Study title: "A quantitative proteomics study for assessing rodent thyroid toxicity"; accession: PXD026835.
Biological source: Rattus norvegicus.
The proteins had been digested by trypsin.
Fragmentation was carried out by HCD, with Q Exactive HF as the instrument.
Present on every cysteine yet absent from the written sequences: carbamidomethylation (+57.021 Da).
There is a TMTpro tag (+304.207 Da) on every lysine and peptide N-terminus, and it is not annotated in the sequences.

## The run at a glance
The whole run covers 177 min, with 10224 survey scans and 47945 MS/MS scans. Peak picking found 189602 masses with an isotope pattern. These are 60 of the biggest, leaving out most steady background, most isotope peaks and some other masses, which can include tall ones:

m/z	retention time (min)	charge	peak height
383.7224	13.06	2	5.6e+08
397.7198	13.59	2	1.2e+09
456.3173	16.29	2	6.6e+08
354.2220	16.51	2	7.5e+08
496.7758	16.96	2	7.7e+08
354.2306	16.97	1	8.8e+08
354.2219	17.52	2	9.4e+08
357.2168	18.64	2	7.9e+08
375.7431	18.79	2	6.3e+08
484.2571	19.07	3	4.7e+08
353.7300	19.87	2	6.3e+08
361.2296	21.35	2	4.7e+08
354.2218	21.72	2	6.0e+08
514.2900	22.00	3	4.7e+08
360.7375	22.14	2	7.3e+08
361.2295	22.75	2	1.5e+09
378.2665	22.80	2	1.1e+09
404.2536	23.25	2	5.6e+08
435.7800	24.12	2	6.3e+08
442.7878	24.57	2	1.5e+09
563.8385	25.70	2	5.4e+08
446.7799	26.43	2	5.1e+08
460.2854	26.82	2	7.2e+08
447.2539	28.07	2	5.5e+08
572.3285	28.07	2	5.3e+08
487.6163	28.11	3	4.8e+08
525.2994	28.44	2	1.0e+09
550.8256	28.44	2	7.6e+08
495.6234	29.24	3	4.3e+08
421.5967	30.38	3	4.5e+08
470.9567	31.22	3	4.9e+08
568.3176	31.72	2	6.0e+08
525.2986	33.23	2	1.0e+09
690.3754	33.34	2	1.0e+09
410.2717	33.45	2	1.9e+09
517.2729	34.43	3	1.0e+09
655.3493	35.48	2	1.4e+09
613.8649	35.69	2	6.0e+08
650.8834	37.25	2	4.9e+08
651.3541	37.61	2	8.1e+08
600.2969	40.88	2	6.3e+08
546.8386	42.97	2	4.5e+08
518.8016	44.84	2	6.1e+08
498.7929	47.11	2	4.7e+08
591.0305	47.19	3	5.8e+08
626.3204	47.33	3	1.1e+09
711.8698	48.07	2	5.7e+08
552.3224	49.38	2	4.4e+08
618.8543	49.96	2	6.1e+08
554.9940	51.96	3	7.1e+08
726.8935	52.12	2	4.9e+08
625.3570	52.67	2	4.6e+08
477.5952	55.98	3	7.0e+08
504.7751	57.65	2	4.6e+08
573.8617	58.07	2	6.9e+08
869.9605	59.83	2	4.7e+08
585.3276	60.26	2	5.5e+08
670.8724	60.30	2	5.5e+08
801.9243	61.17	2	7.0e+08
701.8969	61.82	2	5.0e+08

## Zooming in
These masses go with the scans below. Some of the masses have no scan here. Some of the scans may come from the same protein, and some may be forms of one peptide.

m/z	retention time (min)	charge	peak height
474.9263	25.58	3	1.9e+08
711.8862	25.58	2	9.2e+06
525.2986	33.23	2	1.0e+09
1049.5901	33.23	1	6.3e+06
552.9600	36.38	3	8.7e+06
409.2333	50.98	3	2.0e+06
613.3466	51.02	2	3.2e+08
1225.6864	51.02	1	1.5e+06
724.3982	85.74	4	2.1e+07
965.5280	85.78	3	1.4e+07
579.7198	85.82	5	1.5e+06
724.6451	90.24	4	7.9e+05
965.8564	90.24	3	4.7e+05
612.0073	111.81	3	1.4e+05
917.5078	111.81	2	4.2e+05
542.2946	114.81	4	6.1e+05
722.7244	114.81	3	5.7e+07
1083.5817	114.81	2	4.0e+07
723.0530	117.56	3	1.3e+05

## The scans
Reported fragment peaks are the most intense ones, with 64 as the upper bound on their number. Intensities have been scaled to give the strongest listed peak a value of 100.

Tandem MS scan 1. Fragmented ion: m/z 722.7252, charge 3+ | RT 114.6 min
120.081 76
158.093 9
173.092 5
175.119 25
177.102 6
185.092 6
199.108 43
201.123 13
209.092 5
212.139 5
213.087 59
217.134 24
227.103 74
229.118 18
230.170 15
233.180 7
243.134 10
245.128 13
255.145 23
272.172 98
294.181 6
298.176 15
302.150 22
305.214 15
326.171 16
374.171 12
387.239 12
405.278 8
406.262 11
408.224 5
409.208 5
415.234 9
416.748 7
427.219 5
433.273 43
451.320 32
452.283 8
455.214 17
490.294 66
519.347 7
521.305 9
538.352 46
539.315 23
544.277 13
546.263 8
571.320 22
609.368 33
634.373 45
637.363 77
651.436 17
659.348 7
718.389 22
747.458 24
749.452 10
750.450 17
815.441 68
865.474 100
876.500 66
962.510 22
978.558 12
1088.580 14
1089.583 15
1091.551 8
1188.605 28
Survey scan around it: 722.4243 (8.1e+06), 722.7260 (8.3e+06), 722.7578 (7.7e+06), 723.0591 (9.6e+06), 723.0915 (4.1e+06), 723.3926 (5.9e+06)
Best candidate: QGFIDLPEFPFGLEPR (prob. 99%)
Source protein: Betaine--homocysteine S-methyltransferase 1 (Bhmt, O09171)
Fragment matches: b(5) (865.474) | y(2) (272.172) | b(3) (637.363) | Imm-F (120.081) | int. PE (227.103) | y(7) (815.441) | b(2) (490.294) | int. PE-CO (199.108) | b(1) (433.273) | a(3) (609.368) | y(10) (1188.605) | y(1) (175.119) | int. FP-CO (217.134) | y(2)-NH3 (255.145) | int. PFG (302.150) | y(8) (962.510) | y(5) (571.320) | y(6) (718.389) | int. ID (229.118) | b(4) (750.450) | int. DLPE (455.214) | int. DLP (326.171) | whole tag (305.214) | int. FP (245.128) | int. PFGLE (544.277) | int. ID-CO (201.123) | b(6) (978.558) | int. PEF (374.171) | int. LE (243.134) | y(1)-NH3 (158.093) | int. PFGL (415.234) | a(1) (405.278) | y(9) (1091.551) | y(7) 2+ (408.224) | int. PE-H2O (209.092)
Probably co-isolated: TIDIEPDIEALLSK [z=3] - y(1) (451.320) | b(2) (519.347) | y(2) (538.352) | b(3) (634.373) | y(3) (651.436) | b(4) (747.458) | b(5) (876.500) | b(7) (1088.580)

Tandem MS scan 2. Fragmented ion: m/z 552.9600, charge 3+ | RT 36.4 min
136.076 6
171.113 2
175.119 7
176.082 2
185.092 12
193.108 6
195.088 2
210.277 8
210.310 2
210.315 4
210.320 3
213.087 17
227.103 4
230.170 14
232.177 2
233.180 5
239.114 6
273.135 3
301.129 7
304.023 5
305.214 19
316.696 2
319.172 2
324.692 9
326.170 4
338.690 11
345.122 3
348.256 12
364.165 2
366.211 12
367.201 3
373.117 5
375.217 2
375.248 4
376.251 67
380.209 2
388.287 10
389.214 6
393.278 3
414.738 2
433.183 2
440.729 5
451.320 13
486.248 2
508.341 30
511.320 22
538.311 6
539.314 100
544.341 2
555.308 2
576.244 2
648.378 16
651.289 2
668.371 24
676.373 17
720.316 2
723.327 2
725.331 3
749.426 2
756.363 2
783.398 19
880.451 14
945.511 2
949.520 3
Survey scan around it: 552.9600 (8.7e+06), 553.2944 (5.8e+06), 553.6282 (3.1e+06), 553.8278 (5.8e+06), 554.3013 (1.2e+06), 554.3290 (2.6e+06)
Best candidate: AYHTPDCGK (prob. 99%)
Source protein: Betaine--homocysteine S-methyltransferase 1 (Bhmt, O09171)
Fragment matches: b(2) (539.314) | b(1) (376.251) | y(2) (508.341) | y(3) (668.371) | a(2) (511.320) | whole tag (305.214) | y(4) (783.398) | int. PD (213.087) | b(3) (676.373) | a(3) (648.378) | y(5) (880.451) | y(1) (451.320) | a(1) (348.256) | int. PD-CO (185.092) | b(3) 2+ (338.690) | int. YH (301.129) | Imm-Y (136.076) | b(4) 2+ (389.214) | int. HT (239.114) | y(5) 2+ (440.729) | int. PDC (373.117) | int. YH-CO (273.135) | b(6)-H2O 2+ (486.248) | b(4)-H2O 2+ (380.209)

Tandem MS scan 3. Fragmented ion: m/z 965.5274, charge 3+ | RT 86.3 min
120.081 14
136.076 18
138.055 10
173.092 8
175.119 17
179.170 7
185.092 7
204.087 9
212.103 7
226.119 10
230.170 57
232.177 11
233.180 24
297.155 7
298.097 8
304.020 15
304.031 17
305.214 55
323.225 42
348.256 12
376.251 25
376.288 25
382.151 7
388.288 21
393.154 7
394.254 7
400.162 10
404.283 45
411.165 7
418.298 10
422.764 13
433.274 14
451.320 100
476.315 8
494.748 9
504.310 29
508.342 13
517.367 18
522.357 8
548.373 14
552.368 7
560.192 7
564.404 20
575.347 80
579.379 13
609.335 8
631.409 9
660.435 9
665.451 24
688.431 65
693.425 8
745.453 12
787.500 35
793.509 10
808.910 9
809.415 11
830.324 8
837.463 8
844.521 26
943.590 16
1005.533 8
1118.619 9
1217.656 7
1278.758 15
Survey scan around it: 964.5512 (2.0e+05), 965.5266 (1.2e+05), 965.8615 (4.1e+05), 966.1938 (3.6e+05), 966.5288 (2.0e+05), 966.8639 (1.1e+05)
Best candidate: AGAAIVGVNCHFDPSTSLQTIK (prob. 99%)
Source protein: Betaine--homocysteine S-methyltransferase 1 (Bhmt, O09171)
Fragment matches: y(1) (451.320) | b(4) (575.347) | b(5) (688.431) | whole tag (305.214) | b(6) (787.500) | b(3) (504.310) | b(7) (844.521) | b(1) (376.251) | y(3) (665.451) | y(2) (564.404) | b(8) (943.590) | y(9) (1278.758) | Imm-F (120.081) | b(2) (433.274) | a(1) (348.256) | b(13) 2+ M+1 (809.415) | int. HFD (400.162) | y(4) (793.509) | a(5) (660.435) | b(13) 2+ (808.910) | int. CH (298.097) | a(3) (476.315) | int. CHFD (560.192) | b(10) (1217.656) | int. PS (185.092)

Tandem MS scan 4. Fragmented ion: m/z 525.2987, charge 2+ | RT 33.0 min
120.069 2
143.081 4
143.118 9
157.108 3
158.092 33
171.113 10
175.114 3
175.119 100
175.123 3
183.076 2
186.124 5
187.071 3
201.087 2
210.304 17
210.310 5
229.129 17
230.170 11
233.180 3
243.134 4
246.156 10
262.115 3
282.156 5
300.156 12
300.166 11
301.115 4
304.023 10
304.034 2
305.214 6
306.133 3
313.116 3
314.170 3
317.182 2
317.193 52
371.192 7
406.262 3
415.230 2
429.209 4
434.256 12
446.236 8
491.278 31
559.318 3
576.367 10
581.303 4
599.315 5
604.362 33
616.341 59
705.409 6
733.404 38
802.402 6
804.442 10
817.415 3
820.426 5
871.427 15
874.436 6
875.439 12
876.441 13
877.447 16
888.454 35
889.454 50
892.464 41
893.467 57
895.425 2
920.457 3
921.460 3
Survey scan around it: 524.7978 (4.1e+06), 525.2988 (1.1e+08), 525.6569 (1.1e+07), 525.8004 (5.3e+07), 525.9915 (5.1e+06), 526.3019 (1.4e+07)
Best candidate: EGLEAAR (prob. 99%)
Source protein: Betaine--homocysteine S-methyltransferase 1 (Bhmt, O09171)
Fragment matches: y(1) (175.119) | y(6) (616.341) | y(3) (317.193) | b(4) (733.404) | y(1)-NH3 (158.092) | b(3) (604.362) | b(2) (491.278) | y(2)-NH3 (229.129) | int. GLE (300.156) | b(1) (434.256) | y(3)-NH3 (300.166) | b(5) (804.442) | int. GL (171.113) | y(2) (246.156) | a(3) (576.367) | int. GL-CO (143.118) | y(4) (446.236) | int. GLEA (371.192) | whole tag (305.214) | a(4) (705.409) | y(6)-NH3 (599.315) | int. LE (243.134) | int. AA (143.081) | y(4)-NH3 (429.209) | a(1) (406.262) | y(5) (559.318) | y(1)-H2O (157.108) | int. LEA (314.170) | int. EA (201.087) | int. EA-H2O (183.076)

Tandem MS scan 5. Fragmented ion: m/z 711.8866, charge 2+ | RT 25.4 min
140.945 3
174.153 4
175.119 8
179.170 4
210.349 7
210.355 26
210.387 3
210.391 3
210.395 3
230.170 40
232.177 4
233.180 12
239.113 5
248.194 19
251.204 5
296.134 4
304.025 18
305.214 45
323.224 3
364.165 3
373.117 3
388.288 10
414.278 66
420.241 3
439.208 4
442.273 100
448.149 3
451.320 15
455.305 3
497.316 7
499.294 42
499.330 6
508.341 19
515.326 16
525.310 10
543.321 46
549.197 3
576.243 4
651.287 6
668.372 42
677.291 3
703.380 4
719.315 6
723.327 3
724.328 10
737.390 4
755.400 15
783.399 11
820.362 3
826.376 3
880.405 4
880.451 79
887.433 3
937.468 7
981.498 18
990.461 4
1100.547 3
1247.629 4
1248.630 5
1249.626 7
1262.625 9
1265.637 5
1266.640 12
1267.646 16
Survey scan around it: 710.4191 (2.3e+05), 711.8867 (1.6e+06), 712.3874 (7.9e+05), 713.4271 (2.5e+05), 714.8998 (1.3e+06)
Relative to scan 2, this peptide measures about 234.10 Da lighter. The peaks in common include scan 2's y(1), y(2), y(3), y(4) and y(5). Moved by the same mass: that scan's b(3) to 442.273 (b(1) here).
Best candidate: HTPDCGK (prob. 99%)
Source protein: Betaine--homocysteine S-methyltransferase 1 (Bhmt, O09171) (or a close relative)
Fragment matches: b(1) (442.273) | y(5) (880.451) | a(1) (414.278) | b(2) (543.321) | whole tag (305.214) | y(3) (668.372) | y(2) (508.341) | y(6) (981.498) | a(2) (515.326) | y(1) (451.320) | b(4) (755.400) | y(4) (783.399) | b(2)-H2O (525.310) | b(4)-H2O (737.390) | int. PDC (373.117)

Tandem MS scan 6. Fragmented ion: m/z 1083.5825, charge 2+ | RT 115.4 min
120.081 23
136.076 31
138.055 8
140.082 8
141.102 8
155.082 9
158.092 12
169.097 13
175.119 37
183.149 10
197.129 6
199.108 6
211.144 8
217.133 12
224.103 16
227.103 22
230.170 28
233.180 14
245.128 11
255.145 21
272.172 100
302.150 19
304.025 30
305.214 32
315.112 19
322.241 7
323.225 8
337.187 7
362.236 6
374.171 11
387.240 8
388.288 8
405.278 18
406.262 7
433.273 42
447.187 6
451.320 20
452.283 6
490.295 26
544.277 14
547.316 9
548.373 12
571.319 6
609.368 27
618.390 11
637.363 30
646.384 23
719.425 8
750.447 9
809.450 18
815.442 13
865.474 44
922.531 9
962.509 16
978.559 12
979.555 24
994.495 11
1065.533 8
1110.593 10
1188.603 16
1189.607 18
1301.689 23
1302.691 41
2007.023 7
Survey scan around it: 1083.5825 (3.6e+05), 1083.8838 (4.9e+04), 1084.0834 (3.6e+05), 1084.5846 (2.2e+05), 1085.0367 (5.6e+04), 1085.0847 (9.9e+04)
Same neutral mass as scan 1, in a different charge state. Shared peaks include that scan's b(5), b(6), y(1), y(2), y(5), y(7), y(8) and y(10).
Best candidate: QGFIDLPEFPFGLEPR (prob. 99%)
Source protein: Betaine--homocysteine S-methyltransferase 1 (Bhmt, O09171)
Fragment matches: y(2) (272.172) | b(5) (865.474) | b(1) (433.273) | y(1) (175.119) | whole tag (305.214) | b(3) (637.363) | a(3) (609.368) | b(2) (490.295) | y(11) (1301.689) | Imm-F (120.081) | int. PE (227.103) | y(2)-NH3 (255.145) | int. PFG (302.150) | a(1) (405.278) | y(10) M+1 (1189.607) | y(8) (962.509) | y(10) (1188.603) | int. PFGLE (544.277) | y(7) (815.442) | int. FP-CO (217.133) | b(6) (978.559) | y(1)-NH3 (158.092) | int. PEF (374.171) | int. FP (245.128) | int. LP-CO (183.149) | b(4) (750.447) | int. LP (211.144) | y(5) (571.319) | int. PE-CO (199.108)

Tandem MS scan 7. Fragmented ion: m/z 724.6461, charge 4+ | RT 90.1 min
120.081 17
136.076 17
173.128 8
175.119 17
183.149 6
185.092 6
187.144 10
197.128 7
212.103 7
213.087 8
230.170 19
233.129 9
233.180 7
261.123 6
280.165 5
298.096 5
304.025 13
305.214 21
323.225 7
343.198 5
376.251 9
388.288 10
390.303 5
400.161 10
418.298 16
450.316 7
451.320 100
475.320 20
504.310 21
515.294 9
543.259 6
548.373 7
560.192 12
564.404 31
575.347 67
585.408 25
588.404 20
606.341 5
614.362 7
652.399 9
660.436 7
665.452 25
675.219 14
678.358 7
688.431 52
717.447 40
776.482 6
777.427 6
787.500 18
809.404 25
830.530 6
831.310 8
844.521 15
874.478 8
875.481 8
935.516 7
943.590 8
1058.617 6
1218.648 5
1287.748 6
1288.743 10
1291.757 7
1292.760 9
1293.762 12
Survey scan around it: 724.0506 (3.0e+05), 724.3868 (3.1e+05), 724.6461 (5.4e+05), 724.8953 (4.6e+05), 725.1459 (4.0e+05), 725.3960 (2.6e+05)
Against scan 3, this peptide measures about 0.99 Da heavier. Recurring here: scan 3's b(4), b(5), b(6), b(7), b(8), y(1), y(2) and y(3). Moved by the same mass, divided by the ion's charge: that scan's b(10) to 1218.648, b(13) 2+ to 809.404.
Best candidate: AGAAIVGVN[+0.9840]CHFDPSTSLQTIK (prob. 99%)
Source protein: Betaine--homocysteine S-methyltransferase 1 (Bhmt, O09171)
Fragment matches: y(1) (451.320) | b(4) (575.347) | b(5) (688.431) | y(2) (564.404) | y(3) (665.452) | b(13) 2+ (809.404) | b(3) (504.310) | whole tag (305.214) | b(6) (787.500) | Imm-F (120.081) | b(7) (844.521) | int. N[+0.9840]CHF (560.192) | int. HFD (400.161) | b(1) (376.251) | int. DP (213.087) | b(8) (943.590) | a(5) (660.436) | b(11) 2+ (678.358) | int. PS (185.092) | b(9) (1058.617) | y(4)-NH3 (776.482) | int. CH (298.096) | b(10) (1218.648) | int. LQT (343.198)

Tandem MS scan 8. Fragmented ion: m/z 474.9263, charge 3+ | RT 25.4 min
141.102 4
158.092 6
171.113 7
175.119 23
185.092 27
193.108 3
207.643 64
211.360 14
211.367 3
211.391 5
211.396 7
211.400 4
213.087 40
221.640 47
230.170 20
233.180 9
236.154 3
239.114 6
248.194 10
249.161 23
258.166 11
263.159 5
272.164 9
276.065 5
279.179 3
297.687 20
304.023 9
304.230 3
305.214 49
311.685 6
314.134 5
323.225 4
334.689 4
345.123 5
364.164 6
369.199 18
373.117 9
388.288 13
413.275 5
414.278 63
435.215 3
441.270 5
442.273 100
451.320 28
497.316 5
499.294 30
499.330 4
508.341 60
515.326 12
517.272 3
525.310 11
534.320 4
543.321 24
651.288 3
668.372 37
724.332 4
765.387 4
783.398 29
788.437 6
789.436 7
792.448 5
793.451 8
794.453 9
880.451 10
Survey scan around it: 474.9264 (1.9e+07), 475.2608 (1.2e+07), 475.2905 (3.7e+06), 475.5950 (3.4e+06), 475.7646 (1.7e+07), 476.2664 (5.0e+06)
The same neutral mass as scan 5, in a different charge state and at about the same time. Recurring here: that scan's b(1), b(2), y(1), y(2), y(3), y(4) and y(5).
Best candidate: HTPDCGK (prob. 99%)
Source protein: Betaine--homocysteine S-methyltransferase 1 (Bhmt, O09171) (or a close relative)
Fragment matches: b(1) (442.273) | a(1) (414.278) | y(2) (508.341) | whole tag (305.214) | b(1) 2+ (221.640) | int. PD (213.087) | y(3) (668.372) | y(4) (783.398) | y(1) (451.320) | int. PD-CO (185.092) | b(2) (543.321) | b(4)-H2O 2+ (369.199) | a(2) (515.326) | b(2)-H2O (525.310) | y(5) (880.451) | b(2) 2+ (272.164) | int. PDC (373.117) | b(3)-H2O 2+ (311.685) | int. TPD (314.134) | int. DC (276.065) | b(2)-H2O 2+ (263.159) | y(3) 2+ (334.689) | y(4)-H2O (765.387)

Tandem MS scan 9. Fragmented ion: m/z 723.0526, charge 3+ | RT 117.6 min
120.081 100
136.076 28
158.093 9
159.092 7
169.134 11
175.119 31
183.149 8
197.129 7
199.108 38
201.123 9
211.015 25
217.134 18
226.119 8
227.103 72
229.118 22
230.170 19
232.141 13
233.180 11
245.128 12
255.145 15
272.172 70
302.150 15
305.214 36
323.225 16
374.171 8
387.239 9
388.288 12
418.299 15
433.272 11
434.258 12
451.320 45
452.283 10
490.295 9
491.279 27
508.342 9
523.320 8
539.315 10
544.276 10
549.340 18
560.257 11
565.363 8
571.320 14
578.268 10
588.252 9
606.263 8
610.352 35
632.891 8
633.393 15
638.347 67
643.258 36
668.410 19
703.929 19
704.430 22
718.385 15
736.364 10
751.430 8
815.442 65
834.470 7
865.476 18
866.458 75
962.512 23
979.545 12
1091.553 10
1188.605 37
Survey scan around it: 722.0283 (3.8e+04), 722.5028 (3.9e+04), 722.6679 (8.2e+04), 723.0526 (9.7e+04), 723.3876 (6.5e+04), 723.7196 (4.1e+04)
Relative to scan 1, the neutral mass is about 0.98 Da heavier. Recurring here: that scan's y(1), y(2), y(5), y(6), y(7), y(8), y(9) and y(10). Moved by the same mass: scan 1's b(1) to 434.258, b(2) to 491.279, b(3) to 638.347, b(4) to 751.430, b(5) to 866.458.
Best candidate: Q[+0.9840]GFIDLPEFPFGLEPR (prob. 98%)
Source protein: Betaine--homocysteine S-methyltransferase 1 (Bhmt, O09171)
Fragment matches: Imm-F (120.081) | b(5) (866.458) | int. PE (227.103) | y(2) (272.172) | b(3) (638.347) | y(7) (815.442) | int. PE-CO (199.108) | y(10) (1188.605) | whole tag (305.214) | a(3) (610.352) | y(1) (175.119) | b(2) (491.279) | y(8) (962.512) | int. ID (229.118) | int. FP-CO (217.134) | int. PFG (302.150) | y(6) (718.385) | y(2)-NH3 (255.145) | y(5) (571.320) | b(6) (979.545) | b(1) (434.258) | int. FP (245.128) | int. PFGLE (544.276) | y(9) (1091.553) | int. ID-CO (201.123) | y(1)-NH3 (158.093) | b(4) (751.430) | int. PEF (374.171)

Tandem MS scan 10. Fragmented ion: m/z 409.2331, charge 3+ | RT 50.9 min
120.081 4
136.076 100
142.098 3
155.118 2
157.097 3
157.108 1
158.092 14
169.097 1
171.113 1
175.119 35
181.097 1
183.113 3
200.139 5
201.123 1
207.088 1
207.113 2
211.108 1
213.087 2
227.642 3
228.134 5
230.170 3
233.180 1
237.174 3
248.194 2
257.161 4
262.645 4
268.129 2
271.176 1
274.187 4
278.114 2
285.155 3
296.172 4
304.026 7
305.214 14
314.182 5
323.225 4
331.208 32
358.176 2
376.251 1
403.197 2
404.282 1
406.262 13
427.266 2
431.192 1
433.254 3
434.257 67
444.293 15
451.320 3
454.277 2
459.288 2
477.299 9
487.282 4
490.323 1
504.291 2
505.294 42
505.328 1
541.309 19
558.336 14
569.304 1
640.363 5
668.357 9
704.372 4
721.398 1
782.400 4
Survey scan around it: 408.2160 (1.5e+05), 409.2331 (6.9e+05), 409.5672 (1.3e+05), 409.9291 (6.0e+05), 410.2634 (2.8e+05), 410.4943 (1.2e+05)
Best candidate: EAYNLGVR (prob. 99%)
Source protein: Betaine--homocysteine S-methyltransferase 1 (Bhmt, O09171) (or a close relative)
Fragment matches: Imm-Y (136.076) | b(1) (434.257) | b(2) (505.294) | y(1) (175.119) | y(3) (331.208) | y(5)-NH3 (541.309) | y(4) (444.293) | whole tag (305.214) | y(5) (558.336) | y(1)-NH3 (158.092) | a(1) (406.262) | a(2) (477.299) | b(3) (668.357) | y(3)-NH3 (314.182) | int. NL-CO (200.139) | int. NL (228.134) | a(3) (640.363) | b(4) (782.400) | y(2) (274.187) | y(6)-NH3 (704.372) | b(2)-H2O (487.282) | y(2)-NH3 (257.161) | int. GV (157.097) | int. NLG (285.155) | y(4)-NH3 (427.266) | int. YN (278.114) | int. LG (171.113) | y(1)-H2O (157.108) | y(6) (721.398)

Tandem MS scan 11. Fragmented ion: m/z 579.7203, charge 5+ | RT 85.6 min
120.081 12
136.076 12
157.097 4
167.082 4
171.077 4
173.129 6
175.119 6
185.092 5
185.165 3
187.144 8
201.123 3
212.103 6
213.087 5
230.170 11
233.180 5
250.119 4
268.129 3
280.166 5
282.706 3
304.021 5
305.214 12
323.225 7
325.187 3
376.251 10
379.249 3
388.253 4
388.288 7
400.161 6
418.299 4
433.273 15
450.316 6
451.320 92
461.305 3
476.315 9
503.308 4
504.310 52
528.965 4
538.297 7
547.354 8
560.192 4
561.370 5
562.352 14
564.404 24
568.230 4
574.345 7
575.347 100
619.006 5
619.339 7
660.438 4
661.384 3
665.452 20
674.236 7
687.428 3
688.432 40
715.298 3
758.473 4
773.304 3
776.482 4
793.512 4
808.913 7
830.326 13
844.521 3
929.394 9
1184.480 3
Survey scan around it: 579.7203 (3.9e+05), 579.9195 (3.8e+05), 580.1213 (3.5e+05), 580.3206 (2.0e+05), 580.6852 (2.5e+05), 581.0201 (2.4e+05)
Same neutral mass as scan 3, in a different charge state. Shared peaks include scan 3's b(4), b(5), b(7), b(13) 2+, y(1), y(2), y(3) and y(4).
Best candidate: AGAAIVGVNCHFDPSTSLQTIK (prob. 99%)
Source protein: Betaine--homocysteine S-methyltransferase 1 (Bhmt, O09171)
Fragment matches: b(4) (575.347) | y(1) (451.320) | b(3) (504.310) | b(5) (688.432) | y(2) (564.404) | y(3) (665.452) | b(2) (433.273) | Imm-F (120.081) | whole tag (305.214) | b(1) (376.251) | a(3) (476.315) | a(4) (547.354) | b(13) 2+ (808.913) | int. SL-CO (173.129) | int. HFD (400.161) | int. DP (213.087) | int. PS (185.092) | int. PS-H2O (167.082) | int. CHFD (560.192) | int. VG (157.097) | y(4)-NH3 (776.482) | y(4)-H2O 2+ (388.253) | a(5) (660.438) | y(4) (793.512) | int. SL (201.123) | b(7) (844.521) | y(2) 2+ (282.706)

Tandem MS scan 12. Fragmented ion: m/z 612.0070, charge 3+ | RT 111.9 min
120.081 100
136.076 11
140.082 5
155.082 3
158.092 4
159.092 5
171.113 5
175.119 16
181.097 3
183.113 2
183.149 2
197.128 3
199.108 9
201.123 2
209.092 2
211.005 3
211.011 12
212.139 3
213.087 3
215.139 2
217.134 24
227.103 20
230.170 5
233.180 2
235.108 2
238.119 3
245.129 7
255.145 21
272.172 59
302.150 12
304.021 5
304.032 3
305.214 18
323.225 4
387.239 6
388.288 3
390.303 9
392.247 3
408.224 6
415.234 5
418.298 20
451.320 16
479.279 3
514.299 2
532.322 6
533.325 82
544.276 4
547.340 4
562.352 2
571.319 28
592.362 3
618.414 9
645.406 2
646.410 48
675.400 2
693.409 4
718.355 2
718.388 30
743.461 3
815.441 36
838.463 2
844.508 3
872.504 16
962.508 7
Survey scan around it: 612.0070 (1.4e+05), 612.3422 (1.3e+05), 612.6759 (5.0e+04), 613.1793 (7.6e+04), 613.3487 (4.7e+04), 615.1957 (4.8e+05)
Relative to scan 6, this peptide measures about 332.15 Da lighter. Shared peaks include that scan's y(1), y(2), y(5), y(7) and y(8). Moved by the same mass: scan 6's b(4) to 418.298 (b(1) here), b(5) to 533.325 (b(2) here), b(6) to 646.410 (b(3) here).
Best candidate: IDLPEFPFGLEPR (prob. 99%)
Source protein: Betaine--homocysteine S-methyltransferase 1 (Bhmt, O09171)
Fragment matches: Imm-F (120.081) | b(2) (533.325) | y(2) (272.172) | b(3) (646.410) | y(7) (815.441) | y(6) (718.388) | y(5) (571.319) | int. FP-CO (217.134) | y(2)-NH3 (255.145) | int. PE (227.103) | b(1) (418.298) | whole tag (305.214) | b(5) (872.504) | y(1) (175.119) | int. PFG (302.150) | int. PE-CO (199.108) | a(1) (390.303) | a(3) (618.414) | int. FP (245.129) | y(8) (962.508) | y(7) 2+ (408.224) | int. GL (171.113) | int. PFGL (415.234) | int. PFGLE (544.276) | y(1)-NH3 (158.092) | b(4) (743.461) | a(5) (844.508) | y(4) (514.299) | int. PE-H2O (209.092)

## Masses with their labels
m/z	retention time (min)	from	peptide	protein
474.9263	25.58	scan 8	HTPDCGK	Bhmt (or a close relative)
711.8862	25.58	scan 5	HTPDCGK	Bhmt (or a close relative)
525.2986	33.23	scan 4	EGLEAAR	Bhmt
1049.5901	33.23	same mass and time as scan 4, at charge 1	EGLEAAR	Bhmt
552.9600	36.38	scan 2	AYHTPDCGK	Bhmt
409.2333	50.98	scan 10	EAYNLGVR	Bhmt (or a close relative)
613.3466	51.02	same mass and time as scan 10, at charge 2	EAYNLGVR	Bhmt (or a close relative)
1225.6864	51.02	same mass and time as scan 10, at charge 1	EAYNLGVR	Bhmt (or a close relative)
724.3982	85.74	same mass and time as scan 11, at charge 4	AGAAIVGVNCHFDPSTSLQTIK	Bhmt
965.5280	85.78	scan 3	AGAAIVGVNCHFDPSTSLQTIK	Bhmt
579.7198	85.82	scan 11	AGAAIVGVNCHFDPSTSLQTIK	Bhmt
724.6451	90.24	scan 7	AGAAIVGVN[+0.9840]CHFDPSTSLQTIK	Bhmt
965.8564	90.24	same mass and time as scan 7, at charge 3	AGAAIVGVN[+0.9840]CHFDPSTSLQTIK	Bhmt
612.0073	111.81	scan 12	IDLPEFPFGLEPR	Bhmt
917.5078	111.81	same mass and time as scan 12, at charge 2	IDLPEFPFGLEPR	Bhmt
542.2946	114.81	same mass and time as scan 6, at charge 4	QGFIDLPEFPFGLEPR	Bhmt
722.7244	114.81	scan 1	QGFIDLPEFPFGLEPR	Bhmt
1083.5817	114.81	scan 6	QGFIDLPEFPFGLEPR	Bhmt
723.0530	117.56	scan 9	Q[+0.9840]GFIDLPEFPFGLEPR	Bhmt

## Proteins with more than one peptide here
- Scans 1, 2, 3, 4, 5, 6, 7, 8, 9, 10, 11 and 12: 7 peptides of Betaine--homocysteine S-methyltransferase 1 (Bhmt, O09171). These scans cover residues 208-229, 233-239, 250-274 and 287-294 of its 407 residues. 2 of the peptides could also come from a close relative.